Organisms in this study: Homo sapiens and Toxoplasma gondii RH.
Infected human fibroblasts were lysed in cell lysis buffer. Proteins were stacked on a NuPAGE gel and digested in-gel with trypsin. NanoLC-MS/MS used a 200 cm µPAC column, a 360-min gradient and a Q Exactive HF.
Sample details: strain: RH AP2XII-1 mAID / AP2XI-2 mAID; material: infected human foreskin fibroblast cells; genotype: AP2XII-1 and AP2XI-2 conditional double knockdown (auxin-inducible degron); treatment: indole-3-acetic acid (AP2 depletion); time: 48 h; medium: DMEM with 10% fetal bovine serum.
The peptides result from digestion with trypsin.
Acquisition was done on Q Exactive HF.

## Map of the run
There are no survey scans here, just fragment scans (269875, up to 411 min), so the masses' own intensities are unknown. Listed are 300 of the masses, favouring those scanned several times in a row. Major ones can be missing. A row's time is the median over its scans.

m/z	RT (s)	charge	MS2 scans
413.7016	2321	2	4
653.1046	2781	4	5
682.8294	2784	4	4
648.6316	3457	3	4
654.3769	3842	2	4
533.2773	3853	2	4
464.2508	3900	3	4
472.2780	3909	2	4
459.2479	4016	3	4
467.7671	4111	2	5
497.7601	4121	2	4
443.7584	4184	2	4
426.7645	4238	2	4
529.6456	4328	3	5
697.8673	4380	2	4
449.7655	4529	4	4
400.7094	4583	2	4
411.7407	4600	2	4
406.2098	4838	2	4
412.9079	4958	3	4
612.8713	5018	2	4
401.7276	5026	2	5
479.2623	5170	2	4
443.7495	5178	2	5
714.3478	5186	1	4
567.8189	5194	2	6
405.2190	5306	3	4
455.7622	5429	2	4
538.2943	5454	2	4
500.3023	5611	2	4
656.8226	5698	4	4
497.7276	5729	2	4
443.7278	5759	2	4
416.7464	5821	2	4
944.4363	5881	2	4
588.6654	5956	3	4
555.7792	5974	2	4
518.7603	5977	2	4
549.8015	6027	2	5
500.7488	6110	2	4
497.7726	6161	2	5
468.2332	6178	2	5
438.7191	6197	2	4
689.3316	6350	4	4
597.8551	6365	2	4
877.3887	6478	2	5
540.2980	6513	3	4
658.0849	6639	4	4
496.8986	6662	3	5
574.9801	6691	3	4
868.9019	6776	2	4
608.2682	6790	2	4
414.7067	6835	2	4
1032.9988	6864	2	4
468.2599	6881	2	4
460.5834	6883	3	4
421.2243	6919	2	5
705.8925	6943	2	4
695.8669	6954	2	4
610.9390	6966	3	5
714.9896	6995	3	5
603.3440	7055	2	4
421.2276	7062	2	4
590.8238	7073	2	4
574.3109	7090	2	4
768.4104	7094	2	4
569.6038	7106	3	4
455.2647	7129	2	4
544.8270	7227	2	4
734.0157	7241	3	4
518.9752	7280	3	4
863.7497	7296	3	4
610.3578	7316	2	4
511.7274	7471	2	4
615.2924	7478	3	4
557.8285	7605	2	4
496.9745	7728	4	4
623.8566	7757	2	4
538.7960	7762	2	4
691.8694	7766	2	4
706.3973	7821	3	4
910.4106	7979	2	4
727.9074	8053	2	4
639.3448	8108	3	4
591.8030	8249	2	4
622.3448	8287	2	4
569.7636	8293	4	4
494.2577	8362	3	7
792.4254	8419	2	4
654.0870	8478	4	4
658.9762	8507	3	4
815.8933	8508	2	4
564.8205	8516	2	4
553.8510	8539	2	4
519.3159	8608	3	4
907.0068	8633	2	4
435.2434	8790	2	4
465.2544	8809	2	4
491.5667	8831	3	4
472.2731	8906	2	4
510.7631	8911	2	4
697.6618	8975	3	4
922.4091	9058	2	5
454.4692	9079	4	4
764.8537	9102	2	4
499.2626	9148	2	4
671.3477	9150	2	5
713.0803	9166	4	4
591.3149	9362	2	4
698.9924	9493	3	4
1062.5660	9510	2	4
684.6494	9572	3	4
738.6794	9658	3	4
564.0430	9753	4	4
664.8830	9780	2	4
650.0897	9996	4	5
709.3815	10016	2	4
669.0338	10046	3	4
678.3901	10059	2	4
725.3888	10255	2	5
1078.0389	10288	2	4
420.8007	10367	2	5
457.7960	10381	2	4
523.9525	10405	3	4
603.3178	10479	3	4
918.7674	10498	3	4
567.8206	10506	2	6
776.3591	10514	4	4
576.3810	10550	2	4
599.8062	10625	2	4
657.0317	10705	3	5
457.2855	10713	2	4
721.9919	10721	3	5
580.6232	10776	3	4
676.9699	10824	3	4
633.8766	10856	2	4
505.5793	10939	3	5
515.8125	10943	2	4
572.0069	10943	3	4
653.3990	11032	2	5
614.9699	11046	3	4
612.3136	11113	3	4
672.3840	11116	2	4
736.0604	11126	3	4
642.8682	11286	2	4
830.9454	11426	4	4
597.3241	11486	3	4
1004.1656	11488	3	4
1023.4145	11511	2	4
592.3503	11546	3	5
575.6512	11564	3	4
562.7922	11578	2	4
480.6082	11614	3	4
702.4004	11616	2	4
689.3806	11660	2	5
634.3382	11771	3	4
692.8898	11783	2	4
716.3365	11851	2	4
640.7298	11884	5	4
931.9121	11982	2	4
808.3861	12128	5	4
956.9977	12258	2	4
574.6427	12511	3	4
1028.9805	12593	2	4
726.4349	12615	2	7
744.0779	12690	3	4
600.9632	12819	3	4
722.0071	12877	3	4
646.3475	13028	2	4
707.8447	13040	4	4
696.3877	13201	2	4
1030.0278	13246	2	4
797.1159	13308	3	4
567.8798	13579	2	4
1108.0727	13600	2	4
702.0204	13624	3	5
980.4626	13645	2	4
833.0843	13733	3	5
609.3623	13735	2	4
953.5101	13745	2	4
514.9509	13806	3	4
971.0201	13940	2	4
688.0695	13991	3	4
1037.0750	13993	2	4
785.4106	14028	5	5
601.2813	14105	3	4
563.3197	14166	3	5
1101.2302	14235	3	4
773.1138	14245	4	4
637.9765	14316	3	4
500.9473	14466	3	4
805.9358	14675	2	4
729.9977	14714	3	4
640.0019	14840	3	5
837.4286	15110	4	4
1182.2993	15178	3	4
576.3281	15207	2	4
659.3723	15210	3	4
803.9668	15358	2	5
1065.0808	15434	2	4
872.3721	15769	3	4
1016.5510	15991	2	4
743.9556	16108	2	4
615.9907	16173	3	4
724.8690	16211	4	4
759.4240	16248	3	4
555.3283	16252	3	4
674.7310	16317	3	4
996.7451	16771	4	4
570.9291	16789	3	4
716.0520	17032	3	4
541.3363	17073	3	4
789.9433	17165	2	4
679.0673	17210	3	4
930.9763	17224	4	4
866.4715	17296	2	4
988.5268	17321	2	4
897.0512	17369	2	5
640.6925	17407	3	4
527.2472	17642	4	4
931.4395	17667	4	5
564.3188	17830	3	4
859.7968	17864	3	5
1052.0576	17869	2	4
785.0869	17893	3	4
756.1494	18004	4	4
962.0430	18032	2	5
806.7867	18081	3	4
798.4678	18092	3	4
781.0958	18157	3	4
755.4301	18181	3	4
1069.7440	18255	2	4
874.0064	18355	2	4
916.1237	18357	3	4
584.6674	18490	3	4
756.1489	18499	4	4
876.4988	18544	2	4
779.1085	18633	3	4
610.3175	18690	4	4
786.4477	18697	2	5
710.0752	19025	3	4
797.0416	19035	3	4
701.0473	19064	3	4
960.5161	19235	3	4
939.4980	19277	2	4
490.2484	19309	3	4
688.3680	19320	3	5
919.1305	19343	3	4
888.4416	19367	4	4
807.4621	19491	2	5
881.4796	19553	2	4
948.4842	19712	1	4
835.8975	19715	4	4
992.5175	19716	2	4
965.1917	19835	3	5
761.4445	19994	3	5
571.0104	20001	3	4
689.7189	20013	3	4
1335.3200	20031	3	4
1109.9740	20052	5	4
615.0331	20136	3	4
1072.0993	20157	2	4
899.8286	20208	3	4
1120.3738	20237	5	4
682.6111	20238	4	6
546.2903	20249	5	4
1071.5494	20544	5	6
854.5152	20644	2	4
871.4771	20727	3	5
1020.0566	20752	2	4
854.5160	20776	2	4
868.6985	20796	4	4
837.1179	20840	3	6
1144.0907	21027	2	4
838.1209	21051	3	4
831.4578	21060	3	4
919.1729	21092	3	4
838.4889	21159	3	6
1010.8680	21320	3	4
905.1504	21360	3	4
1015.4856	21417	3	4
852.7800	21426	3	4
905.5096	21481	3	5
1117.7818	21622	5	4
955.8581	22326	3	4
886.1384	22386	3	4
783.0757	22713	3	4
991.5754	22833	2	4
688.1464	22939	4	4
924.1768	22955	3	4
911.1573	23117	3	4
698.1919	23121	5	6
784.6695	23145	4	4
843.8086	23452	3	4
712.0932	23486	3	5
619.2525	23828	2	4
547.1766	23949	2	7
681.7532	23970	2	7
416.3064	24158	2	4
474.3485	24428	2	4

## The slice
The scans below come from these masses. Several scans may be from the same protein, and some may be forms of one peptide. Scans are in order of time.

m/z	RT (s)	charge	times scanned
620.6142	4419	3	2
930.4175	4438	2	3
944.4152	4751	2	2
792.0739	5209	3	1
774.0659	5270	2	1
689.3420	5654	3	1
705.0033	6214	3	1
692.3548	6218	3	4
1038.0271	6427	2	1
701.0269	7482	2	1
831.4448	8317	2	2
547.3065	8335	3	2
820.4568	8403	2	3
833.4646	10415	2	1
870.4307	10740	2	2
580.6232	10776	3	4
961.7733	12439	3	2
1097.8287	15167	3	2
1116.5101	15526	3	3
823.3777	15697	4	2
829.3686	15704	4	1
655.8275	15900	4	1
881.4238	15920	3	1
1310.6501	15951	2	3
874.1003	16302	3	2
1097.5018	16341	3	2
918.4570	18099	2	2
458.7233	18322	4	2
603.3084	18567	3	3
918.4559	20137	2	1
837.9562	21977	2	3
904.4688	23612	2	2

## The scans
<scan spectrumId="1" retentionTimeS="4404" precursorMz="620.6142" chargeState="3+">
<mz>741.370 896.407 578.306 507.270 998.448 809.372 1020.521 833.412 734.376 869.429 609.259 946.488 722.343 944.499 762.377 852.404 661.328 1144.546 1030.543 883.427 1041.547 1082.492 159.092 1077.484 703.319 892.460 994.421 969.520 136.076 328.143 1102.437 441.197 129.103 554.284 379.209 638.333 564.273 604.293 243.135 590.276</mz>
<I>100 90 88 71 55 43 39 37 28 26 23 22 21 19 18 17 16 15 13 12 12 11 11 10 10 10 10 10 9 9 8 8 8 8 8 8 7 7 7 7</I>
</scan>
Top hit: IEESLGSDC(+57.02)QYAGAGFR (confidence 90%)
Protein: Enolase 2 (ENO2, Q9BPL7, Toxoplasma gondii)
Fragment annotation:
| m/z | ion |
|---|---|
| 136.08 | immonium Y |
| 243.14 | b2 |
| 379.21 | y3 |
| 441.20 | b4-H2O |
| 507.27 | y5 |
| 554.28 | b5-H2O |
| 578.31 | y6 |
| 741.37 | y7 |
| 852.40 | y8-NH3 |
| 869.43 | y8 |
| 1102.44 | b10-NH3 |

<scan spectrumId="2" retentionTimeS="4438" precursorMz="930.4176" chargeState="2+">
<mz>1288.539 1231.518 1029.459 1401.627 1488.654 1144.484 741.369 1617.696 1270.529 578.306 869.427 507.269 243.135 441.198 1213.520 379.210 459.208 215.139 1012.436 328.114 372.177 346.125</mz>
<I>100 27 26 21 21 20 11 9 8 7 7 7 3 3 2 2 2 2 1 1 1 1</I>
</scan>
The same neutral mass as scan 1, in a different charge state. The peaks in common include scan 1's b2, y3, y5, y6, y7 and y8.
Top hit: IEESLGSDC(+57.02)QYAGAGFR (confidence 99%)
Protein: Enolase 2 (ENO2, Q9BPL7, Toxoplasma gondii)
Fragment annotation:
| m/z | ion |
|---|---|
| 215.14 | a2 |
| 243.14 | b2 |
| 328.11 | internal EES-H2O |
| 346.13 | internal EES |
| 372.18 | b3 |
| 379.21 | y3 |
| 441.20 | b4-H2O |
| 459.21 | b4 |
| 507.27 | y5 |
| 578.31 | y6 |
| 741.37 | y7 |
| 869.43 | y8 |
| 1012.44 | y9-NH3 |
| 1029.46 | y9 |
| 1144.48 | y10 |
| 1231.52 | y11 |
| 1270.53 | y12-H2O |
| 1288.54 | y12 |
| 1401.63 | y13 |
| 1488.65 | y14 |
| 1617.70 | y15 |

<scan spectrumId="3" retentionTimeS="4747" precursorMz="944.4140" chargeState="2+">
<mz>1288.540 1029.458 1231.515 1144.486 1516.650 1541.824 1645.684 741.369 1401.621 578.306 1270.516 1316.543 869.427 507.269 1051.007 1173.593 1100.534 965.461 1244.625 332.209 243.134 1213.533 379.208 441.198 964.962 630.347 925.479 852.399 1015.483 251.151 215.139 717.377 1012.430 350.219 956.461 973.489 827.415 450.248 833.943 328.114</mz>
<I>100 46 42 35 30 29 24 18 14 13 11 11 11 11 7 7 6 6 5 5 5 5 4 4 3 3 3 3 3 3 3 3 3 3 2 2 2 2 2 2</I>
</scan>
Relative to scan 1, this peptide measures about 27.99 Da heavier. The peaks in common include that scan's b2, y3, y5, y6, y7 and y8.
Top hit: IEES(+27.99)LGSDC(+57.02)QYAGAGFR (confidence 90%)
Protein: Enolase 2 (ENO2, Q9BPL7, Toxoplasma gondii)
Fragment annotation:
| m/z | ion |
|---|---|
| 215.14 | a2 |
| 243.13 | b2 |
| 379.21 | y3 |
| 450.25 | y4 |
| 507.27 | y5 |
| 578.31 | y6 |
| 741.37 | y7 |
| 852.40 | y8-NH3 |
| 869.43 | y8 |
| 1012.43 | y9-NH3 |
| 1029.46 | y9 |
| 1144.49 | y10 |
| 1231.52 | y11 |
| 1288.54 | y12 |
| 1401.62 | y13 |
| 1516.65 | y14 |
| 1645.68 | y15 |

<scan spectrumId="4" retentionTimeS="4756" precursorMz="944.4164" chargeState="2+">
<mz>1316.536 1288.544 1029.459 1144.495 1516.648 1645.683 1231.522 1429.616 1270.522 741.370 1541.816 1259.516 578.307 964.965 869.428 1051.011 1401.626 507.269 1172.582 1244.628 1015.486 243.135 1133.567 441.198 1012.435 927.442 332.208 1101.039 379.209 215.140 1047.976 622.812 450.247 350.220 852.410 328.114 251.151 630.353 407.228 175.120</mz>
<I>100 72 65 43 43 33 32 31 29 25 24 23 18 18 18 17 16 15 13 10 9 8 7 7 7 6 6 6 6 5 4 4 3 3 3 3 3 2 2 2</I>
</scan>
The same precursor as scan 3 and at about the same time. A modification may sit on another residue here, which would move the fragments between the two sites. Shared peaks include scan 3's y5, y6, y7, y8, y9, y10, y14 and y15.
Top hit: IEESLGS(+27.99)DC(+57.02)QYAGAGFR (confidence 80%); alternatively other (confidence 20%)
Protein: Enolase 2 (ENO2, Q9BPL7, Toxoplasma gondii), if the peptide is right
Fragment annotation:
| m/z | ion |
|---|---|
| 175.12 | y1 |
| 215.14 | a2 |
| 243.14 | b2 |
| 379.21 | y3 |
| 441.20 | b4-H2O |
| 450.25 | y4 |
| 507.27 | y5 |
| 578.31 | y6 |
| 741.37 | y7 |
| 852.41 | y8-NH3 |
| 869.43 | y8 |
| 1012.44 | y9-NH3 |
| 1029.46 | y9 |
| 1144.50 | y10 |
| 1259.52 | y11 |
| 1316.54 | y12 |
| 1429.62 | y13 |
| 1516.65 | y14 |
| 1645.68 | y15 |

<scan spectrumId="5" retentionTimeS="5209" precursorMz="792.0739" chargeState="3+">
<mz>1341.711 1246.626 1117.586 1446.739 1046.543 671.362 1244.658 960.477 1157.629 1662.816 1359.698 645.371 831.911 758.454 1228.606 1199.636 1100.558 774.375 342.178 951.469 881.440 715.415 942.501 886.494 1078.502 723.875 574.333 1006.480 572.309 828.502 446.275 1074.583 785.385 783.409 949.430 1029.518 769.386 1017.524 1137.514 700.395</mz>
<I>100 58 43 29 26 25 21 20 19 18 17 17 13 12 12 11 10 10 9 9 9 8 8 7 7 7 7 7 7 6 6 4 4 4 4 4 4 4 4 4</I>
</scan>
Top hit: VNQIGTVSESIEAC(+57.02)QLAQK(+57.02)NK (confidence 65%); alternatively VNQIGTVSESIEAC(+57.02)QLAQKNK(+57.02) (confidence 5%); alternatively other (confidence 30%)
Protein: Enolase 2 (ENO2, Q9BPL7, Toxoplasma gondii), if the peptide is right
Fragment annotation (top candidate):
| m/z | ion |
|---|---|
| 342.18 | b3 |
| 446.28 | y3 |
| 574.33 | y4 |
| 645.37 | y5 |
| 723.88 | y12++ |
| 758.45 | y6 |
| 831.91 | y14++ |
| 881.44 | y15++ |
| 951.47 | y17-H2O++ |
| 960.48 | y17++ |
| 1029.52 | y8-NH3 |
| 1046.54 | y8 |
| 1100.56 | y9-NH3 |
| 1117.59 | y9 |
| 1228.61 | y10-H2O |
| 1246.63 | y10 |
| 1341.71 | y11-H2O |
| 1359.70 | y11 |
| 1446.74 | y12 |
| 1662.82 | y14 |

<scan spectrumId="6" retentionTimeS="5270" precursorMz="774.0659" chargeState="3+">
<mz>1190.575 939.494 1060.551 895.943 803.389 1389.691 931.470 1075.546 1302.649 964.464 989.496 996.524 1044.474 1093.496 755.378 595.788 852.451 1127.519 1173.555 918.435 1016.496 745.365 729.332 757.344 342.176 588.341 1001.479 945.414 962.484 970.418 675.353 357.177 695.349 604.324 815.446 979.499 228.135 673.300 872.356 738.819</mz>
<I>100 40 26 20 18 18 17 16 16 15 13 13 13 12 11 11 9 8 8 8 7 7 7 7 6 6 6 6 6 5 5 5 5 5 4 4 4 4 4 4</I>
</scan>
Top hit: VNQIGTVSESIEAC(+57.02)QLAQKNK isolated at M+3 (confidence 50%); alternatively VN(+0.98)QIGTVSESIEAC(+57.02)QLAQKNK isolated at M+2 (confidence 30%); alternatively VNQ(+0.98)IGTVSESIEAC(+57.02)QLAQKNK isolated at M+2 (confidence 5%)
Protein: Enolase 2 (ENO2, Q9BPL7, Toxoplasma gondii)
Fragment annotation (top candidate):
| m/z | ion |
|---|---|
| 342.18 | b3 |
| 588.34 | y5 |
| 695.35 | y12++ |
| 803.39 | y14++ |
| 979.50 | y18-H2O++ |
| 989.50 | y8 |
| 1060.55 | y9 |
| 1302.65 | y11 |
| 1389.69 | y12 |

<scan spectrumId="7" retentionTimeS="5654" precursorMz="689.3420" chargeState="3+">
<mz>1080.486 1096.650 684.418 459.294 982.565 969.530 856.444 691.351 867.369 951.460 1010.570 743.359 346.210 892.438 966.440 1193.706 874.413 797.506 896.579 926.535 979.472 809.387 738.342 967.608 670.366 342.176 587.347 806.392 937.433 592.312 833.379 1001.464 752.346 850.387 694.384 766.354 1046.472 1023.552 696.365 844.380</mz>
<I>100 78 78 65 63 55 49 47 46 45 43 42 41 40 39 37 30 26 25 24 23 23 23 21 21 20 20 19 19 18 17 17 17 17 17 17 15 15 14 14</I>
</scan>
Top hit: VNQIGTVSESIEAC(+47.98)QLAQK (confidence 40%); alternatively other (confidence 60%)
Protein: Enolase 2 (ENO2, Q9BPL7, Toxoplasma gondii), if the peptide is right
Fragment annotation:
| m/z | ion |
|---|---|
| 342.18 | b3 |
| 346.21 | y3 |
| 459.29 | y4 |
| 587.35 | y5 |
| 694.38 | b7-H2O |
| 738.34 | y6 |
| 806.39 | y15++ |
| 809.39 | y7 |

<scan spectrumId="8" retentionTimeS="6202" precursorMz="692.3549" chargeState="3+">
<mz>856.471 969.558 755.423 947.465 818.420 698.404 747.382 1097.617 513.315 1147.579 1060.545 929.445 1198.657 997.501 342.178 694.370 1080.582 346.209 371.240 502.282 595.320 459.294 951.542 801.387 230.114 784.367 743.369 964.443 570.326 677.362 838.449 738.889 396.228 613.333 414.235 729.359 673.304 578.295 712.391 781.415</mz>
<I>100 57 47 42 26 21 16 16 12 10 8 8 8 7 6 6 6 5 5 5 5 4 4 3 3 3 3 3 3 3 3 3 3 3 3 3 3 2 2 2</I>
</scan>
Top hit: VNQIGTVSESIEAC(+57.02)QLAQK (confidence 99%)
Protein: Enolase 2 (ENO2, Q9BPL7, Toxoplasma gondii)
Fragment annotation:
| m/z | ion |
|---|---|
| 342.18 | b3 |
| 346.21 | y3 |
| 459.29 | y4 |
| 570.33 | y5-NH3 |
| 595.32 | b6-H2O |
| 613.33 | b6 |
| 747.38 | y6 |
| 781.42 | b8-H2O |
| 801.39 | y7-NH3 |
| 818.42 | y7 |
| 929.45 | y8-H2O |
| 947.47 | y8 |
| 997.50 | b10-H2O |
| 1060.55 | y9 |
| 1147.58 | y10 |
Apparently also in the isolation window: LATQLTGPVMPVR [z=2] - y3 371.24, b4 414.24, y4 502.28, y6 698.40, y7 755.42, y8 856.47, y9 969.56, y10 1097.62, y11 1198.66

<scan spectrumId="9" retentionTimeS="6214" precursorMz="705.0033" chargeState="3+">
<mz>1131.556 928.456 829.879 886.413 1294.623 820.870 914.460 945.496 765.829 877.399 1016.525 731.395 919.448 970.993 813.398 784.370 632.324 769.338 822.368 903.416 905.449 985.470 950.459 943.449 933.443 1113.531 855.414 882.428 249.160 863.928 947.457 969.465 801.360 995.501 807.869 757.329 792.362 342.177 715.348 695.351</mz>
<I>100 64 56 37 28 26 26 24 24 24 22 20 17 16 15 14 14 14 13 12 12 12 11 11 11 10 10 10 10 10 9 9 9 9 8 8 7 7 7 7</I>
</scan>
Top hit: none found

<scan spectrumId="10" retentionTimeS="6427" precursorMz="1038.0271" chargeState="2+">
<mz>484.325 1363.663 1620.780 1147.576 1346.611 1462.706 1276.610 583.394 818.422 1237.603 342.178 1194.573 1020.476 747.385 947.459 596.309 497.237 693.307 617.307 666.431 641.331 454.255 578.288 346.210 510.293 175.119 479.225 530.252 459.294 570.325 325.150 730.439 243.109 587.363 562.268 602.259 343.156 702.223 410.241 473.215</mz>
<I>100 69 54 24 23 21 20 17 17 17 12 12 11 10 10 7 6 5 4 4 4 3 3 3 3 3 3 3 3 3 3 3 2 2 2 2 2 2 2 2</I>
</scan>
Same neutral mass as scan 8, at another charge, but 4 min later. Shared peaks include scan 8's b3, y3, y4, y6, y7, y8 and y10.
Top hit: VNQIGTVSESIEAC(+57.02)QLAQK (confidence 99%)
Protein: Enolase 2 (ENO2, Q9BPL7, Toxoplasma gondii)
Fragment annotation:
| m/z | ion |
|---|---|
| 243.11 | internal NQ |
| 325.15 | b3-NH3 |
| 342.18 | b3 |
| 346.21 | y3 |
| 459.29 | y4 |
| 473.22 | internal AC(+57.02)QL |
| 570.33 | y5-NH3 |
| 596.31 | b6-NH3 |
| 747.39 | y6 |
| 818.42 | y7 |
| 947.46 | y8 |
| 1147.58 | y10 |
| 1276.61 | y11 |
| 1346.61 | y12-NH3 |
| 1363.66 | y12 |
| 1462.71 | y13 |
| 1620.78 | y15 |

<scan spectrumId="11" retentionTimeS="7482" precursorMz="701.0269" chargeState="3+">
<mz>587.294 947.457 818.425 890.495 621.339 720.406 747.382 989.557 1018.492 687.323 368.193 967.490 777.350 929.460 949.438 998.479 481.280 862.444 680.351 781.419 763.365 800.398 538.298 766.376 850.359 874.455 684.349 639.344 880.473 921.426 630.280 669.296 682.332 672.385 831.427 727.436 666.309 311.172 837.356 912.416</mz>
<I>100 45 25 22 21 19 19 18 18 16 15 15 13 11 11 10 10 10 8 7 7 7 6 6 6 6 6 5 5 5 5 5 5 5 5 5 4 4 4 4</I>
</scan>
Top hit: (+26.02)-VNQIGTVSESIEAC(+57.02)QLAQK (confidence 35%); alternatively other (confidence 65%)
Protein: Enolase 2 (ENO2, Q9BPL7, Toxoplasma gondii), if the peptide is right
Fragment annotation:
| m/z | ion |
|---|---|
| 368.19 | b3 |
| 481.28 | b4 |
| 538.30 | b5 |
| 621.34 | b6-H2O |
| 639.34 | b6 |
| 682.33 | y12++ |
| 720.41 | b7-H2O |
| 747.38 | y6 |
| 818.43 | y7 |
| 929.46 | y8-H2O |
| 947.46 | y8 |

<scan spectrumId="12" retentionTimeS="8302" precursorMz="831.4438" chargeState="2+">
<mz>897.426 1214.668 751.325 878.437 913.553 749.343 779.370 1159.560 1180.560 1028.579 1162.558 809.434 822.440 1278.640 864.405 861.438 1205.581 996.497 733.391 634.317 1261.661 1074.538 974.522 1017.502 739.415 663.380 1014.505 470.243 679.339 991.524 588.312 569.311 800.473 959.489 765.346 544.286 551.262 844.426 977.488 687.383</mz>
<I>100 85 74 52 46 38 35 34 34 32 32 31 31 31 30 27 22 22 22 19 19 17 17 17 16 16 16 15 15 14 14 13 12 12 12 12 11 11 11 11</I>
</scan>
Top hit: VQIVGDDLLVTNPTR, carrying a sodium ion in place of a proton (+21.982 Da) at an undetermined site (confidence 40%); alternatively other (confidence 60%)
Protein: Enolase 2 (ENO2, Q9BPL7, Toxoplasma gondii), if the peptide is right
Fragment annotation:
| m/z | ion |
|---|---|
| 470.24 | y4-NH3 |
| 588.31 | y5 |
| 634.32 | b6 |
| 687.38 | y6 |
| 749.34 | b7 |
| 800.47 | y7 |
| 822.44 | prec-H2O++ |
| 844.43 | b8-H2O |
| 913.55 | y8 |
| 1028.58 | y9 |
| 1205.58 | y11-NH3 |

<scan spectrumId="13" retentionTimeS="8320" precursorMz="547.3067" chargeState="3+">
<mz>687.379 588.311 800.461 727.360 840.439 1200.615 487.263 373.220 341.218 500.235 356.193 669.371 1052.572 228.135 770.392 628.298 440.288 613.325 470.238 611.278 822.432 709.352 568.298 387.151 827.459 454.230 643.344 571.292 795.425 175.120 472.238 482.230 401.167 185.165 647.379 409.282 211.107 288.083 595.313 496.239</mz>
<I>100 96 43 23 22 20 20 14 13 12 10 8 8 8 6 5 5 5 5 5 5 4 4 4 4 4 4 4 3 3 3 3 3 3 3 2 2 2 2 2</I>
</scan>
Top hit: VQIVGDDLLVTNPTR (confidence 99%)
Protein: Enolase 2 (ENO2, Q9BPL7, Toxoplasma gondii)
Fragment annotation:
| m/z | ion |
|---|---|
| 175.12 | y1 |
| 211.11 | b2-NH3 |
| 228.14 | b2 |
| 288.08 | internal GDD |
| 341.22 | b3 |
| 356.19 | y3-NH3 |
| 373.22 | y3 |
| 387.15 | internal VGDD |
| 401.17 | internal GDDL |
| 440.29 | b4 |
| 470.24 | y4-NH3 |
| 487.26 | y4 |
| 588.31 | y5 |
| 595.31 | b6-NH3 |
| 669.37 | y6-H2O |
| 687.38 | y6 |
| 709.35 | b7-H2O |
| 727.36 | b7 |
| 800.46 | y7 |
| 822.43 | b8-H2O |
| 840.44 | b8 |
| 1200.62 | y11 |

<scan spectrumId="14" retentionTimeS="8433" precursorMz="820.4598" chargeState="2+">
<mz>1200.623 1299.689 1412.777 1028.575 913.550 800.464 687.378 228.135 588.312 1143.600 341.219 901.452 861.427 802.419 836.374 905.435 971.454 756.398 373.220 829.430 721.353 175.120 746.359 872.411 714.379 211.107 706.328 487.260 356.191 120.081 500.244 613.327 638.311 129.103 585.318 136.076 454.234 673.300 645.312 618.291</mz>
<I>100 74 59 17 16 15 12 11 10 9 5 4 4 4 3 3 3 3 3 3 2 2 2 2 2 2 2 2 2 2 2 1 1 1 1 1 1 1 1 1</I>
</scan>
Same neutral mass as scan 13, at another charge, but 2 min later. Recurring here: that scan's b3, y1, y3, y4, y5, y6, y7 and y11.
Top hit: VQIVGDDLLVTNPTR (confidence 99%)
Protein: Enolase 2 (ENO2, Q9BPL7, Toxoplasma gondii)
Fragment annotation:
| m/z | ion |
|---|---|
| 175.12 | y1 |
| 211.11 | b2-NH3 |
| 228.14 | b2 |
| 341.22 | b3 |
| 356.19 | y3-NH3 |
| 373.22 | y3 |
| 487.26 | y4 |
| 588.31 | y5 |
| 687.38 | y6 |
| 800.46 | y7 |
| 913.55 | y8 |
| 1028.58 | y9 |
| 1143.60 | y10 |
| 1200.62 | y11 |
| 1299.69 | y12 |
| 1412.78 | y13 |

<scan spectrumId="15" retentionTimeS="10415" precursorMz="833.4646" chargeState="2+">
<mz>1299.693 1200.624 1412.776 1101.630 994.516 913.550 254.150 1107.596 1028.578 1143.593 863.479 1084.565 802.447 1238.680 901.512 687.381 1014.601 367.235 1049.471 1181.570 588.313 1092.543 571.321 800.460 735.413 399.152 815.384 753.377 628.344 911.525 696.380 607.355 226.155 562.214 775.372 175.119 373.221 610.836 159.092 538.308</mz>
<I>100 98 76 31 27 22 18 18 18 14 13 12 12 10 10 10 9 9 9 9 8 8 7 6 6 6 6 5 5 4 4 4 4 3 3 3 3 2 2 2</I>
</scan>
Compared with scan 14, this peptide measures about 26.01 Da heavier. Shared peaks include scan 14's y6, y7, y8, y9, y10, y11, y12 and y13. Moved by the same mass: that scan's b2 to 254.15, b3 to 367.24.
Top hit: (+26.02)-VQIVGDDLLVTNPTR (confidence 80%); alternatively other (confidence 20%)
Protein: Enolase 2 (ENO2, Q9BPL7, Toxoplasma gondii), if the peptide is right
Fragment annotation:
| m/z | ion |
|---|---|
| 175.12 | y1 |
| 226.16 | a2 |
| 254.15 | b2 |
| 367.24 | b3 |
| 373.22 | y3 |
| 588.31 | y5 |
| 687.38 | y6 |
| 753.38 | b7 |
| 800.46 | y7 |
| 913.55 | y8 |
| 1028.58 | y9 |
| 1143.59 | y10 |
| 1200.62 | y11 |
| 1299.69 | y12 |
| 1412.78 | y13 |

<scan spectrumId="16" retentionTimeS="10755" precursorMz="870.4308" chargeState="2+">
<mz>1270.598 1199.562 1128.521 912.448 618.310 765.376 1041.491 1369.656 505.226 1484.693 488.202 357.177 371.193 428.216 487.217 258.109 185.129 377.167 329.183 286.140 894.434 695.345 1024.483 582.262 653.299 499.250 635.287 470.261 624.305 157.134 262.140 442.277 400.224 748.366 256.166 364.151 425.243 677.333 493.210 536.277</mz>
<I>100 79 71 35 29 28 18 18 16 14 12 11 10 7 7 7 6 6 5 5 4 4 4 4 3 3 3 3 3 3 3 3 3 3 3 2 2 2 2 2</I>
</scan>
Top hit: IAADVAASEFFLQDDK (confidence 99%)
Protein: Enolase 2 (ENO2, Q9BPL7, Toxoplasma gondii)
Fragment annotation:
| m/z | ion |
|---|---|
| 157.13 | a2 |
| 185.13 | b2 |
| 256.17 | b3 |
| 258.11 | internal AAD |
| 262.14 | y2 |
| 286.14 | internal ADV |
| 329.18 | internal VAAS |
| 357.18 | internal LQD |
| 364.15 | internal SEF |
| 371.19 | b4 |
| 377.17 | y3 |
| 470.26 | b5 |
| 487.22 | y4-H2O |
| 488.20 | y4-NH3 |
| 505.23 | y4 |
| 618.31 | y5 |
| 765.38 | y6 |
| 894.43 | y7-H2O |
| 912.45 | y7 |
| 1041.49 | y8 |
| 1128.52 | y9 |
| 1199.56 | y10 |
| 1270.60 | y11 |
| 1369.66 | y12 |
| 1484.69 | y13 |

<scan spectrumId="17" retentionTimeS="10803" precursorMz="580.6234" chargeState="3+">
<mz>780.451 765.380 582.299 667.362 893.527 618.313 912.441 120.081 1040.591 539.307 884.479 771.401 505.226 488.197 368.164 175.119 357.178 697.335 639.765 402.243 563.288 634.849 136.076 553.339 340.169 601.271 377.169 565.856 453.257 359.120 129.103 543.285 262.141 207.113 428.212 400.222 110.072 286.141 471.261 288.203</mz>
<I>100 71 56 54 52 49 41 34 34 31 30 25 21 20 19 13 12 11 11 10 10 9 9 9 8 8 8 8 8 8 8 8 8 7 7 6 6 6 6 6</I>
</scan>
Same neutral mass as scan 16, in a different charge state. Recurring here: scan 16's y2, y3, y4, y5, y6 and y7.
Top hit: IAADVAASEFFLQDDK (confidence 90%)
Protein: Enolase 2 (ENO2, Q9BPL7, Toxoplasma gondii)
Fragment annotation:
| m/z | ion |
|---|---|
| 120.08 | immonium F |
| 129.10 | y1-H2O |
| 262.14 | y2 |
| 286.14 | internal ADV |
| 357.18 | internal LQD |
| 359.12 | internal QDD |
| 377.17 | y3 |
| 488.20 | y4-NH3 |
| 505.23 | y4 |
| 618.31 | y5 |
| 765.38 | y6 |
| 912.44 | y7 |

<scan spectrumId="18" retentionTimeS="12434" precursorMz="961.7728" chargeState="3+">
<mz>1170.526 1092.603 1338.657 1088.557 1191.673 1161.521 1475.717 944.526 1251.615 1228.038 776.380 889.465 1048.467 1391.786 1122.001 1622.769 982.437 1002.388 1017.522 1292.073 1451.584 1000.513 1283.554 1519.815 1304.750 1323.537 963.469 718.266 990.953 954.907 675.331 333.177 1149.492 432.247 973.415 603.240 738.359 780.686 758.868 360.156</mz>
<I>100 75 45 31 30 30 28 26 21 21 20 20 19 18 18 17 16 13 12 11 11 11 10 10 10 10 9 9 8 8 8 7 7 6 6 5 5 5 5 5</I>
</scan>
Top hit: VSIEDPFDQDDFHSYAQLTNEVGEK (confidence 99%)
Protein: Enolase 2 (ENO2, Q9BPL7, Toxoplasma gondii)
Fragment annotation:
| m/z | ion |
|---|---|
| 333.18 | y3 |
| 360.16 | internal DPF |
| 432.25 | y4 |
| 603.24 | internal PFDQD |
| 675.33 | y6 |
| 718.27 | internal PFDQDD |
| 738.36 | y13++ |
| 776.38 | y7 |
| 889.47 | y8 |
| 982.44 | y17-NH3++ |
| 990.95 | y17++ |
| 1017.52 | y9 |
| 1048.47 | y18++ |
| 1088.56 | y10 |
| 1122.00 | y19++ |
| 1161.52 | y20-H2O++ |
| 1170.53 | y20++ |
| 1228.04 | y21++ |
| 1251.62 | y11 |
| 1283.55 | y22-H2O++ |
| 1338.66 | y12 |
| 1475.72 | y13 |
| 1622.77 | y14 |

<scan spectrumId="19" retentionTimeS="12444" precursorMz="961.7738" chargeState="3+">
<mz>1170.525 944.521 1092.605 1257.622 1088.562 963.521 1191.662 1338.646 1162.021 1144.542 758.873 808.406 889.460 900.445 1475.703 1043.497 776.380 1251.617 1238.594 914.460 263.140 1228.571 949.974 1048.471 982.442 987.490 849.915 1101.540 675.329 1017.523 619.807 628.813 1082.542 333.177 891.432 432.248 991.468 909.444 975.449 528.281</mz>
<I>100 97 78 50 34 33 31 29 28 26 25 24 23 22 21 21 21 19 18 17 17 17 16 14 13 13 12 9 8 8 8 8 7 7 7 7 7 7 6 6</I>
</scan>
The same precursor as scan 18 and at about the same time. Recurring here: scan 18's y8, y9, y10, y11, y12, y13, y18++ and y20++.
Top hit: VSIEDPFDQDDFHSYAQLTNEVGEK (confidence 99%)
Protein: Enolase 2 (ENO2, Q9BPL7, Toxoplasma gondii)
Fragment annotation:
| m/z | ion |
|---|---|
| 333.18 | y3 |
| 432.25 | y4 |
| 675.33 | y6 |
| 776.38 | y7 |
| 889.46 | y8 |
| 982.44 | y17-NH3++ |
| 1017.52 | y9 |
| 1048.47 | y18++ |
| 1088.56 | y10 |
| 1162.02 | b20++ |
| 1170.53 | y20++ |
| 1251.62 | y11 |
| 1338.65 | y12 |
| 1475.70 | y13 |

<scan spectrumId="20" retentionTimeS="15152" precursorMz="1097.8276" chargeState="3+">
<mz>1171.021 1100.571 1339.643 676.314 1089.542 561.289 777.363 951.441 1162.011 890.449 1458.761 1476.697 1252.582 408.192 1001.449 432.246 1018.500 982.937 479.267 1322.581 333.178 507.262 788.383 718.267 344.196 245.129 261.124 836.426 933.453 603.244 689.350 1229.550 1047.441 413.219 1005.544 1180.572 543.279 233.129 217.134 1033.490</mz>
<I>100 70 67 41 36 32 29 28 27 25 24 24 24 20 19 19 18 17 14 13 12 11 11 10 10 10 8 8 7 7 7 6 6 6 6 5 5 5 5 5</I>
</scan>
Top hit: YPFVSIEDPFDQDDFHSYAQLTN(+0.98)EVGEK (confidence 99%)
Protein: Enolase 2 (ENO2, Q9BPL7, Toxoplasma gondii)
Fragment annotation:
| m/z | ion |
|---|---|
| 217.13 | internal PF-CO |
| 233.13 | a2 |
| 245.13 | internal PF |
| 261.12 | b2 |
| 333.18 | y3 |
| 344.20 | internal PFV |
| 408.19 | b3 |
| 432.25 | y4 |
| 479.27 | a4 |
| 507.26 | b4 |
| 543.28 | y5-H2O |
| 561.29 | y5 |
| 603.24 | internal PFDQD |
| 676.31 | y6 |
| 718.27 | internal PFDQDD |
| 777.36 | y7 |
| 836.43 | b7 |
| 890.45 | y8 |
| 951.44 | b8 |
| 982.94 | y17-NH3++ |
| 1018.50 | y9 |
| 1089.54 | y10 |
| 1162.01 | y20-H2O++ |
| 1171.02 | y20++ |
| 1339.64 | y12 |
| 1476.70 | y13 |

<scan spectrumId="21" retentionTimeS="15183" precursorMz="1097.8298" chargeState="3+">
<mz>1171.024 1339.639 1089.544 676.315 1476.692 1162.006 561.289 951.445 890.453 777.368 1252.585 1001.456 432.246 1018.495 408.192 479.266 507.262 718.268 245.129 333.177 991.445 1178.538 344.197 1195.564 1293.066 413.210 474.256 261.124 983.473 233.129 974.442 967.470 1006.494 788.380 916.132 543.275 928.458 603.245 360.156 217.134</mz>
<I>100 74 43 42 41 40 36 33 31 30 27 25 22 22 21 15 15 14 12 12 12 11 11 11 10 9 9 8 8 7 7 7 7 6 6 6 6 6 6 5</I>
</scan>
Same precursor as scan 20. Shared peaks include scan 20's y6, y7, y8, y9, y10, y12, y13 and y20++.
Top hit: YPFVSIEDPFDQDDFHSYAQLTN(+0.98)EVGEK (confidence 99%)
Protein: Enolase 2 (ENO2, Q9BPL7, Toxoplasma gondii)
Fragment annotation:
| m/z | ion |
|---|---|
| 217.13 | internal PF-CO |
| 233.13 | a2 |
| 245.13 | internal PF |
| 261.12 | b2 |
| 333.18 | y3 |
| 344.20 | internal PFV |
| 360.16 | internal DPF |
| 408.19 | b3 |
| 432.25 | y4 |
| 479.27 | a4 |
| 507.26 | b4 |
| 543.28 | y5-H2O |
| 561.29 | y5 |
| 603.25 | internal PFDQD |
| 676.32 | y6 |
| 718.27 | internal PFDQDD |
| 777.37 | y7 |
| 890.45 | y8 |
| 951.45 | b8 |
| 991.45 | y17++ |
| 1018.50 | y9 |
| 1089.54 | y10 |
| 1162.01 | y20-H2O++ |
| 1171.02 | y20++ |
| 1195.56 | b10 |
| 1293.07 | y22++ |
| 1339.64 | y12 |
| 1476.69 | y13 |

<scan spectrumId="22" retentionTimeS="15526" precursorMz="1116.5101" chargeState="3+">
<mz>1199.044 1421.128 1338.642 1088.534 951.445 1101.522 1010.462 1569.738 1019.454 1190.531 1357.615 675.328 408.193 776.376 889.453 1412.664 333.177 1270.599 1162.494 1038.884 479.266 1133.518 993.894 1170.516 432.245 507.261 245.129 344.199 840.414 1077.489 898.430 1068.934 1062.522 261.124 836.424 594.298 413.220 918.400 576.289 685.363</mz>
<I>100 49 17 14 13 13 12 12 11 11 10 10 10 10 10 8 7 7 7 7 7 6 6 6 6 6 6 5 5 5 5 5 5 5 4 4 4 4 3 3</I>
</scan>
Against scan 21, the neutral mass is about 56.04 Da heavier. Recurring here: scan 21's b2, b3, b4, b8, y3 and y4. Moved by the same mass, divided by the ion's charge: scan 21's y17++ to 1019.45, y20++ to 1199.04.
Top hit: YPFVSIEDPFDQDDFH(+57.02)SYAQLTNEVGEK (confidence 70%); alternatively other (confidence 30%)
Protein: Enolase 2 (ENO2, Q9BPL7, Toxoplasma gondii), if the peptide is right
Fragment annotation:
| m/z | ion |
|---|---|
| 245.13 | internal PF |
| 261.12 | b2 |
| 333.18 | y3 |
| 344.20 | internal PFV |
| 408.19 | b3 |
| 432.25 | y4 |
| 479.27 | a4 |
| 507.26 | b4 |
| 576.29 | b5-H2O |
| 594.30 | b5 |
| 675.33 | y6 |
| 776.38 | y7 |
| 836.42 | b7 |
| 840.41 | y14++ |
| 889.45 | y8 |
| 951.45 | b8 |
| 1010.46 | y17-H2O++ |
| 1019.45 | y17++ |
| 1190.53 | y20-NH3++ |
| 1199.04 | y20++ |
| 1338.64 | y12 |
| 1421.13 | y24++ |

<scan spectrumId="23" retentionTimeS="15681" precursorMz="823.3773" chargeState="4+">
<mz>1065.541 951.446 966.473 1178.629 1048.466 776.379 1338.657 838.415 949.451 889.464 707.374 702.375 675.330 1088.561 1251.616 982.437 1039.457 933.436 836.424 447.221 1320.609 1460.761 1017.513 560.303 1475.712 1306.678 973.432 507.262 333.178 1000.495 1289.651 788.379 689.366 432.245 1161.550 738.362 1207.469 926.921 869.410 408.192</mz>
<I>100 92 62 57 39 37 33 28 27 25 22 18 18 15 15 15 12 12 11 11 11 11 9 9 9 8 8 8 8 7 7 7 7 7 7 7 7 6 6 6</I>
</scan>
Relative to scan 20, the neutral mass is about 0.98 Da lighter. The peaks in common include that scan's b3, b4, b7, b8, y3 and y4. Moved by the same mass: that scan's y6 to 675.33, y7 to 776.38, y8 to 889.46, y9 to 1017.51, y10 to 1088.56.
Top hit: YPFVSIEDPFDQDDFHSYAQLTNEVGEK (confidence 99%)
Protein: Enolase 2 (ENO2, Q9BPL7, Toxoplasma gondii)
Fragment annotation:
| m/z | ion |
|---|---|
| 333.18 | y3 |
| 408.19 | b3 |
| 432.25 | y4 |
| 507.26 | b4 |
| 675.33 | y6 |
| 689.37 | b6-H2O |
| 707.37 | b6 |
| 738.36 | y13++ |
| 776.38 | y7 |
| 836.42 | b7 |
| 869.41 | y15++ |
| 889.46 | y8 |
| 926.92 | y16++ |
| 933.44 | b8-H2O |
| 951.45 | b8 |
| 982.44 | y17-NH3++ |
| 1000.50 | y9-NH3 |
| 1017.51 | y9 |
| 1039.46 | y18-H2O++ |
| 1048.47 | y18++ |
| 1088.56 | y10 |
| 1251.62 | y11 |
| 1338.66 | y12 |
| 1475.71 | y13 |

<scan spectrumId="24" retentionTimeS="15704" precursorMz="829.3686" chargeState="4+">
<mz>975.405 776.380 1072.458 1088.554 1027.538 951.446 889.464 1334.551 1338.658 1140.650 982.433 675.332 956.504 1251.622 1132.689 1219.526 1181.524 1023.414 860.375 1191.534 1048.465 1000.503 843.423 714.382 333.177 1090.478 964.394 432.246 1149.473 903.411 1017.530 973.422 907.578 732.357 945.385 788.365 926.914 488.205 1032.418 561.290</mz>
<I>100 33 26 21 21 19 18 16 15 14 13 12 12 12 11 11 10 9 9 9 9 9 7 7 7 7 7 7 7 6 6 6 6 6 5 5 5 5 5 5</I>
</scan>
Against scan 23, this peptide measures about 23.97 Da heavier. The peaks in common include scan 23's y7, y8, y9, y10, y11, y12, y16++ and y18++. Moved by the same mass: that scan's b7 to 860.38, b8 to 975.41.
Top hit: YPFVSIEDPFDQDDFHSYAQLTNEVGEK with an aluminium ion in place of three protons (+23.958 Da) (unlocalised) (confidence 90%)
Protein: Enolase 2 (ENO2, Q9BPL7, Toxoplasma gondii)
Fragment annotation:
| m/z | ion |
|---|---|
| 333.18 | y3 |
| 432.25 | y4 |
| 561.29 | y5 |
| 675.33 | y6 |
| 776.38 | y7 |
| 860.38 | b7 |
| 889.46 | y8 |
| 926.91 | y16++ |
| 975.41 | b8 |
| 982.43 | y17-NH3++ |
| 1000.50 | y9-NH3 |
| 1017.53 | y9 |
| 1023.41 | b17-H2O++ |
| 1032.42 | b17++ |
| 1048.47 | y18++ |
| 1072.46 | b9 |
| 1088.55 | y10 |
| 1149.47 | b19++ |
| 1191.53 | a10 |
| 1219.53 | b10 |
| 1251.62 | y11 |
| 1334.55 | b11 |
| 1338.66 | y12 |

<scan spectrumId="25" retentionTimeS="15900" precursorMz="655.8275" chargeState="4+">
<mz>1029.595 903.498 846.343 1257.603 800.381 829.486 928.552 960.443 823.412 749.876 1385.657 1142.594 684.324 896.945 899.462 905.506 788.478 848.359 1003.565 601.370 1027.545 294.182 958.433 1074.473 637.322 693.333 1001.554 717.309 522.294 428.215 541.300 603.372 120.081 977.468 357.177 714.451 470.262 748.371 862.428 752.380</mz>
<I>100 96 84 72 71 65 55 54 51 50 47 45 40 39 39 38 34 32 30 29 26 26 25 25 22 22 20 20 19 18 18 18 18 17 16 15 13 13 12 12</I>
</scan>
Compared with scan 16, the neutral mass is about 880.43 Da heavier. The peaks in common include that scan's b5. Shifted by that mass: that scan's y3 to 1257.60 (y10 here), y4 to 1385.66 (y11 here).
Top hit: IAADVAASEFFLQDDKVYDLDFK (confidence 99%)
Protein: Enolase 2 (ENO2, Q9BPL7, Toxoplasma gondii)
Fragment annotation:
| m/z | ion |
|---|---|
| 120.08 | immonium F |
| 294.18 | y2 |
| 357.18 | internal LQD |
| 470.26 | b5 |
| 522.29 | y4 |
| 541.30 | b6 |
| 637.32 | y5 |
| 684.32 | y11-H2O++ |
| 693.33 | y11++ |
| 749.88 | y12++ |
| 800.38 | y6 |
| 823.41 | y13++ |
| 896.95 | y14++ |
| 899.46 | y7 |
| 1027.55 | y8 |
| 1257.60 | y10 |
| 1385.66 | y11 |

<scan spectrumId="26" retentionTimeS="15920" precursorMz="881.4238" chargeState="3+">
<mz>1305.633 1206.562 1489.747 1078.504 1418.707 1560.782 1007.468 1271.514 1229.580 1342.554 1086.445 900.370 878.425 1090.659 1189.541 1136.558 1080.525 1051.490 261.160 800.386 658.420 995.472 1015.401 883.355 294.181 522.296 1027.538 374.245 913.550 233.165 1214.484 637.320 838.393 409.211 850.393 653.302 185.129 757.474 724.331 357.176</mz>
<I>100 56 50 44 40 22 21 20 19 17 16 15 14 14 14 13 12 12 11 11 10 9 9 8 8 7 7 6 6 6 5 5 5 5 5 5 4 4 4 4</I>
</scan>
Top hit: IAADVAASEFFLQDDKVYDLDFK and a sodium ion in place of a proton (+21.982 Da), position not fixed by the fragments (confidence 40%); alternatively other (confidence 60%)
Protein: Enolase 2 (ENO2, Q9BPL7, Toxoplasma gondii), if the peptide is right
Fragment annotation:
| m/z | ion |
|---|---|
| 185.13 | b2 |
| 294.18 | y2 |
| 357.18 | internal AADV |
| 409.21 | y3 |
| 522.30 | y4 |
| 637.32 | y5 |
| 800.39 | y6 |
| 1007.47 | y16-NH3++ |
| 1027.54 | y8 |
| 1051.49 | y17++ |
| 1078.50 | y18-NH3++ |
| 1136.56 | y19++ |
| 1229.58 | y21++ |

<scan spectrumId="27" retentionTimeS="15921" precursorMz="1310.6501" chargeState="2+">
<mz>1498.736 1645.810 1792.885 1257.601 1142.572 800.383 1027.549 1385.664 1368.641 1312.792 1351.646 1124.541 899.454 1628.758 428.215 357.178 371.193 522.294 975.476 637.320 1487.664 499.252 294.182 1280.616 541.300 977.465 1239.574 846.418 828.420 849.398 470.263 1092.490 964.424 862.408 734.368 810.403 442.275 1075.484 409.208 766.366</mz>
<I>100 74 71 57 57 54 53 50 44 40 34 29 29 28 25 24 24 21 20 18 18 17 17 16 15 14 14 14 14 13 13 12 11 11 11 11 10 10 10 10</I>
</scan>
Same neutral mass as scan 25, in a different charge state and at about the same time. Recurring here: scan 25's y2, y4, y5, y6, y7, y8, y10 and y11.
Top hit: IAADVAASEFFLQDDKVYDLDFK (confidence 99%)
Protein: Enolase 2 (ENO2, Q9BPL7, Toxoplasma gondii)
Fragment annotation:
| m/z | ion |
|---|---|
| 294.18 | y2 |
| 357.18 | internal LQD |
| 371.19 | b4 |
| 409.21 | y3 |
| 470.26 | b5 |
| 522.29 | y4 |
| 541.30 | b6 |
| 637.32 | y5 |
| 800.38 | y6 |
| 810.40 | b9-H2O |
| 828.42 | b9 |
| 899.45 | y7 |
| 975.48 | b10 |
| 1027.55 | y8 |
| 1142.57 | y9 |
| 1257.60 | y10 |
| 1368.64 | y11-NH3 |
| 1385.66 | y11 |
| 1498.74 | y12 |
| 1645.81 | y13 |
| 1792.89 | y14 |

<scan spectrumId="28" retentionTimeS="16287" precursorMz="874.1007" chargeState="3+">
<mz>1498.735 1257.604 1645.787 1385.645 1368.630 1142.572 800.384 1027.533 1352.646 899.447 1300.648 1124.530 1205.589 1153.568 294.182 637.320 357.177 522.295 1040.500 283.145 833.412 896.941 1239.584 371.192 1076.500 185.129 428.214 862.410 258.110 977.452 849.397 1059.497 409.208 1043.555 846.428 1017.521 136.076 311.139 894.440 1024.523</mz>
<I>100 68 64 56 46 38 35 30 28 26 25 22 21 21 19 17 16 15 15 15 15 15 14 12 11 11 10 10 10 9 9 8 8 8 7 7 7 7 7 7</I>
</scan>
The same neutral mass as scan 25, at another charge, but 6 min later. Shared peaks include that scan's y4, y5, y6, y7, y8, y10, y11 and y14++.
Top hit: IAADVAASEFFLQDDKVYDLDFK (confidence 99%)
Protein: Enolase 2 (ENO2, Q9BPL7, Toxoplasma gondii)
Fragment annotation:
| m/z | ion |
|---|---|
| 136.08 | immonium Y |
| 185.13 | b2 |
| 258.11 | internal AAD |
| 294.18 | y2 |
| 357.18 | internal LQD |
| 371.19 | b4 |
| 409.21 | y3 |
| 522.30 | y4 |
| 637.32 | y5 |
| 800.38 | y6 |
| 896.94 | y14++ |
| 899.45 | y7 |
| 1027.53 | y8 |
| 1040.50 | y17++ |
| 1142.57 | y9 |
| 1239.58 | y10-H2O |
| 1257.60 | y10 |
| 1368.63 | y11-NH3 |
| 1385.65 | y11 |
| 1498.74 | y12 |
| 1645.79 | y13 |

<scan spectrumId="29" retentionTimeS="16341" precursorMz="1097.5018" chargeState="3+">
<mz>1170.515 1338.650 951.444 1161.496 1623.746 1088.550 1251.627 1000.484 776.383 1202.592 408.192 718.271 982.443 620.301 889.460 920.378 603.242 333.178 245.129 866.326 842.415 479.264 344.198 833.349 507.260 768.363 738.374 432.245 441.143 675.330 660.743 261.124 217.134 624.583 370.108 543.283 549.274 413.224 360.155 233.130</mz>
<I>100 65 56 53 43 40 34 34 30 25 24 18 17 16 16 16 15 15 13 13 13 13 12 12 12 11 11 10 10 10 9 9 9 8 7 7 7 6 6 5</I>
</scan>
The same neutral mass as scan 23, in a different charge state, but 11 min later. Shared peaks include scan 23's y3, y4, y6, y7, y8, y10, y11 and y12.
Top hit: YPFVSIEDPFDQDDFHSYAQLTNEVGEK (confidence 90%)
Protein: Enolase 2 (ENO2, Q9BPL7, Toxoplasma gondii)
Fragment annotation:
| m/z | ion |
|---|---|
| 217.13 | internal PF-CO |
| 233.13 | a2 |
| 245.13 | internal PF |
| 261.12 | b2 |
| 333.18 | y3 |
| 344.20 | internal PFV |
| 360.16 | internal DPF |
| 408.19 | b3 |
| 432.25 | y4 |
| 479.26 | a4 |
| 507.26 | b4 |
| 543.28 | y5-H2O |
| 603.24 | internal PFDQD |
| 675.33 | y6 |
| 718.27 | internal PFDQDD |
| 776.38 | y7 |
| 889.46 | y8 |
| 951.44 | b8 |
| 982.44 | y17-NH3++ |
| 1000.48 | y9-NH3 |
| 1088.55 | y10 |
| 1170.52 | y20++ |
| 1251.63 | y11 |
| 1338.65 | y12 |

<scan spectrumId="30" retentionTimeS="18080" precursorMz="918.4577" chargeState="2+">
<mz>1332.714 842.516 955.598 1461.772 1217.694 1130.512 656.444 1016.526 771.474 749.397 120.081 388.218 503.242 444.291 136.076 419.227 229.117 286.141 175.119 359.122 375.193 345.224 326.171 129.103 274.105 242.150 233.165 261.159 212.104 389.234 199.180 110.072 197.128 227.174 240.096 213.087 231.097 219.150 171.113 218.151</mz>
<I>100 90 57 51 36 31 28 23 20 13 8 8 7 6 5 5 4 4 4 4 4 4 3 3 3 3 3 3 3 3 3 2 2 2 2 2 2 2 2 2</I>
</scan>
Top hit: SGETEDS(+27.99)FIADLVVGLR (confidence 90%)
Protein: Enolase 2 (ENO2, Q9BPL7, Toxoplasma gondii) (or a close relative)
Fragment annotation:
| m/z | ion |
|---|---|
| 120.08 | immonium F |
| 171.11 | internal GL |
| 175.12 | y1 |
| 213.09 | internal ET-H2O |
| 229.12 | internal DL |
| 231.10 | internal ET |
| 233.17 | internal FI-CO |
| 261.16 | internal FI |
| 274.11 | b3 |
| 345.22 | y3 |
| 444.29 | y4 |
| 656.44 | y6 |
| 771.47 | y7 |
| 842.52 | y8 |
| 955.60 | y9 |
| 1217.69 | y11 |
| 1332.71 | y12 |
| 1461.77 | y13 |

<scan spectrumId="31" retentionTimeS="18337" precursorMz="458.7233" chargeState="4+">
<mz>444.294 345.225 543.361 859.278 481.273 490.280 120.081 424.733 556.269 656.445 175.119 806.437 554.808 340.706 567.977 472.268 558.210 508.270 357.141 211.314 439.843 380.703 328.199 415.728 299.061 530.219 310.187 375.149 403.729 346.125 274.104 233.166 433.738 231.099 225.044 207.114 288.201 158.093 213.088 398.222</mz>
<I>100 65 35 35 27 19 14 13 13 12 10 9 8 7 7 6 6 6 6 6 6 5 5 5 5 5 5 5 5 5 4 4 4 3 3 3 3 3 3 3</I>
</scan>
Relative to scan 30, the neutral mass is about 4.04 Da lighter. Shared peaks include scan 30's b3, y1, y3, y4 and y6.
Top hit: SGETEDSFIADLVVGLR, carrying an aluminium ion in place of three protons (+23.958 Da) at an undetermined site (confidence 90%)
Protein: Enolase 2 (ENO2, Q9BPL7, Toxoplasma gondii) (or a close relative)
Fragment annotation:
| m/z | ion |
|---|---|
| 120.08 | immonium F |
| 158.09 | y1-NH3 |
| 175.12 | y1 |
| 213.09 | internal ET-H2O |
| 231.10 | internal ET |
| 274.10 | b3 |
| 288.20 | y2 |
| 328.20 | y3-NH3 |
| 345.23 | y3 |
| 346.13 | internal TED |
| 357.14 | b4-H2O |
| 375.15 | b4 |
| 398.22 | y7++ |
| 424.73 | y8-H2O++ |
| 433.74 | y8++ |
| 444.29 | y4 |
| 481.27 | y9-H2O++ |
| 490.28 | y9++ |
| 543.36 | y5 |
| 554.81 | y10-H2O++ |
| 656.45 | y6 |

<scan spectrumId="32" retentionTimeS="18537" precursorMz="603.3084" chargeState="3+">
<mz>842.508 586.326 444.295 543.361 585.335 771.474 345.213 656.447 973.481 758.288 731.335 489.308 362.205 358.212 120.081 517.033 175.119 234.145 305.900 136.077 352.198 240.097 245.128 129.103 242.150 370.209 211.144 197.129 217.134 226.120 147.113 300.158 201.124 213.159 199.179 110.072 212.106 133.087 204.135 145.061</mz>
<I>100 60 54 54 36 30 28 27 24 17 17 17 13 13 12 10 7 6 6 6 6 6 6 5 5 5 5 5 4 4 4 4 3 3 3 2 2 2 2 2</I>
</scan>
Compared with scan 31, this peptide measures about 23.96 Da lighter. The peaks in common include scan 31's y1, y4, y5 and y6.
Top hit: SGETEDSFIADLVVGLR (confidence 90%)
Protein: Enolase 2 (ENO2, Q9BPL7, Toxoplasma gondii) (or a close relative)
Fragment annotation:
| m/z | ion |
|---|---|
| 120.08 | immonium F |
| 145.06 | b2 |
| 175.12 | y1 |
| 213.16 | internal LV |
| 300.16 | internal IAD |
| 444.30 | y4 |
| 543.36 | y5 |
| 656.45 | y6 |
| 771.47 | y7 |
| 842.51 | y8 |

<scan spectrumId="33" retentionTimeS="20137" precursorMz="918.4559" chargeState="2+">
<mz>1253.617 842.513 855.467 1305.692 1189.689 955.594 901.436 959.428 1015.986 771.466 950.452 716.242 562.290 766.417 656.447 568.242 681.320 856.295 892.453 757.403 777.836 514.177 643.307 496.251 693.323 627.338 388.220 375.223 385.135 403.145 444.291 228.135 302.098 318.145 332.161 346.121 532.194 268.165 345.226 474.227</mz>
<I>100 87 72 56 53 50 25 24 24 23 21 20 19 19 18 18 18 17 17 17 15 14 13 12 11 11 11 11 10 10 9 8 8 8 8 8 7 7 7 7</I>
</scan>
The same precursor as scan 30, but 34 min later. A modification may sit on another residue here, which would move the fragments between the two sites. Recurring here: scan 30's y3, y4, y6, y7, y8 and y9.
Top hit: (+27.99)-SGETEDSFIADLVVGLR (confidence 70%); alternatively S(+27.99)GETEDSFIADLVVGLR (confidence 20%); alternatively other (confidence 10%)
Protein: Enolase 2 (ENO2, Q9BPL7, Toxoplasma gondii) (or a close relative)
Fragment annotation (top candidate):
| m/z | ion |
|---|---|
| 302.10 | b3 |
| 345.23 | y3 |
| 385.14 | b4-H2O |
| 403.15 | b4 |
| 444.29 | y4 |
| 514.18 | b5-H2O |
| 532.19 | b5 |
| 656.45 | y6 |
| 716.24 | b7-H2O |
| 771.47 | y7 |
| 842.51 | y8 |
| 955.59 | y9 |
| 1189.69 | y11 |

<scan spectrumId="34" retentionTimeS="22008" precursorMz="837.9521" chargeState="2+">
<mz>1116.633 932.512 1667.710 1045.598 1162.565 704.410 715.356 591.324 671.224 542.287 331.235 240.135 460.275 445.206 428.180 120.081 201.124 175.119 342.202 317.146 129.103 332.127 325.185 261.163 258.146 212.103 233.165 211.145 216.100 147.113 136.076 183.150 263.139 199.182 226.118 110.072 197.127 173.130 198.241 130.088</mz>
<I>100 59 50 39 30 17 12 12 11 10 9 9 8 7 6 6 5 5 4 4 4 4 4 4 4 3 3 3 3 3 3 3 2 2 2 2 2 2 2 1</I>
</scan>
Top hit: ISGATEALDLLMEAIK (confidence 99%)
Protein: Enolase 2 (ENO2, Q9BPL7, Toxoplasma gondii)
Fragment annotation:
| m/z | ion |
|---|---|
| 129.10 | y1-H2O |
| 130.09 | y1-NH3 |
| 147.11 | y1 |
| 173.13 | a2 |
| 201.12 | b2 |
| 216.10 | internal SGA |
| 240.14 | b3-H2O |
| 258.15 | b3 |
| 317.15 | internal SGAT |
| 331.24 | y3 |
| 332.13 | internal MEA |
| 342.20 | internal LDL |
| 460.28 | y4 |
| 591.32 | y5 |
| 704.41 | y6 |
| 932.51 | y8 |
| 1045.60 | y9 |
| 1116.63 | y10 |

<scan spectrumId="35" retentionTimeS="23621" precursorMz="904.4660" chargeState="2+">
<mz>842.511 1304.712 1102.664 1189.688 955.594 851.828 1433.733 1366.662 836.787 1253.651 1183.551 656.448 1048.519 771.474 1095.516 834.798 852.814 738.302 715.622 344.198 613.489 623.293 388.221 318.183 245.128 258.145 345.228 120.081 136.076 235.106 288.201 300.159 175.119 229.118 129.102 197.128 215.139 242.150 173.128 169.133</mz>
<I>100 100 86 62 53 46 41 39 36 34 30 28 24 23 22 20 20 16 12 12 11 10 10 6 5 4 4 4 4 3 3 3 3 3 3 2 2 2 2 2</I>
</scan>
Same neutral mass as scan 32, at another charge, but 85 min later. Recurring here: that scan's y1, y6, y7 and y8.
Top hit: SGETEDSFIADLVVGLR (confidence 90%)
Protein: Enolase 2 (ENO2, Q9BPL7, Toxoplasma gondii) (or a close relative)
Fragment annotation:
| m/z | ion |
|---|---|
| 120.08 | immonium F |
| 175.12 | y1 |
| 229.12 | internal DL |
| 235.11 | internal SF |
| 288.20 | y2 |
| 345.23 | y3 |
| 656.45 | y6 |
| 771.47 | y7 |
| 842.51 | y8 |
| 955.59 | y9 |
| 1102.66 | y10 |
| 1189.69 | y11 |
| 1304.71 | y12 |

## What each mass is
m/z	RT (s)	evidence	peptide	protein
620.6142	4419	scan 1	IEESLGSDC(+57.02)QYAGAGFR	ENO2
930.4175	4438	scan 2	IEESLGSDC(+57.02)QYAGAGFR	ENO2
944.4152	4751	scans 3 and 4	IEES(+27.99)LGSDC(+57.02)QYAGAGFR	ENO2
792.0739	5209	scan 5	VNQIGTVSESIEAC(+57.02)QLAQK(+57.02)NK (uncertain)	ENO2, if the peptide is right
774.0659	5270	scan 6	VNQIGTVSESIEAC(+57.02)QLAQKNK isolated at M+3 (uncertain)	ENO2
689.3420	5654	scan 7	VNQIGTVSESIEAC(+47.98)QLAQK (only a guess)	ENO2, if the peptide is right
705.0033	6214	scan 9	unknown	-
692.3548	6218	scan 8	VNQIGTVSESIEAC(+57.02)QLAQK	ENO2
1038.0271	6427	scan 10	VNQIGTVSESIEAC(+57.02)QLAQK	ENO2
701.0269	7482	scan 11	(+26.02)-VNQIGTVSESIEAC(+57.02)QLAQK (only a guess)	ENO2, if the peptide is right
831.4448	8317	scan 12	VQIVGDDLLVTNPTR plus a sodium ion in place of a proton (+21.982 Da), site not determined (only a guess)	ENO2, if the peptide is right
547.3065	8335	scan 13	VQIVGDDLLVTNPTR	ENO2
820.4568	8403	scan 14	VQIVGDDLLVTNPTR	ENO2
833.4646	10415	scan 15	(+26.02)-VQIVGDDLLVTNPTR (uncertain)	ENO2, if the peptide is right
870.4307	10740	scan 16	IAADVAASEFFLQDDK	ENO2
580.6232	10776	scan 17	IAADVAASEFFLQDDK	ENO2
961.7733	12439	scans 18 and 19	VSIEDPFDQDDFHSYAQLTNEVGEK	ENO2
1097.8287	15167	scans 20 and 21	YPFVSIEDPFDQDDFHSYAQLTN(+0.98)EVGEK	ENO2
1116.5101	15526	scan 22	YPFVSIEDPFDQDDFH(+57.02)SYAQLTNEVGEK (uncertain)	ENO2, if the peptide is right
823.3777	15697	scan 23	YPFVSIEDPFDQDDFHSYAQLTNEVGEK	ENO2
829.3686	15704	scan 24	YPFVSIEDPFDQDDFHSYAQLTNEVGEK plus an aluminium ion in place of three protons (+23.958 Da), site not determined	ENO2
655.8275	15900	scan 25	IAADVAASEFFLQDDKVYDLDFK	ENO2
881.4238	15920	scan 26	IAADVAASEFFLQDDKVYDLDFK plus a sodium ion in place of a proton (+21.982 Da), site not determined (only a guess)	ENO2, if the peptide is right
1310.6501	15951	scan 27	IAADVAASEFFLQDDKVYDLDFK	ENO2
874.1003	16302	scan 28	IAADVAASEFFLQDDKVYDLDFK	ENO2
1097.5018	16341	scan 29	YPFVSIEDPFDQDDFHSYAQLTNEVGEK	ENO2
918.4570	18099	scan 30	SGETEDS(+27.99)FIADLVVGLR	ENO2 (or a close relative)
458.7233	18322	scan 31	SGETEDSFIADLVVGLR with an aluminium ion in place of three protons (+23.958 Da) (unlocalised)	ENO2 (or a close relative)
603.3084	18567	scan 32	SGETEDSFIADLVVGLR	ENO2 (or a close relative)
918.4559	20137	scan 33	(+27.99)-SGETEDSFIADLVVGLR (site uncertain)	ENO2 (or a close relative)
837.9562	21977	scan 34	ISGATEALDLLMEAIK	ENO2
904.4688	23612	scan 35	SGETEDSFIADLVVGLR	ENO2 (or a close relative)

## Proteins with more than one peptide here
- Scans 1, 2, 3, 6, 8, 10, 13, 14, 16, 17, 18, 19, 20, 21, 23, 24, 25, 27, 28, 29, 30, 31, 32, 33, 34 and 35: 10 peptides of Enolase 2 (ENO2, Q9BPL7, Toxoplasma gondii). These scans cover residues 224-239, 249-271, 297-339, 356-376, 385-401 and 425-441 of its 444 residues. 1 of the peptides could also come from a close relative. Scans 4, 5, 7, 11, 12, 15, 22 and 26 may belong here too.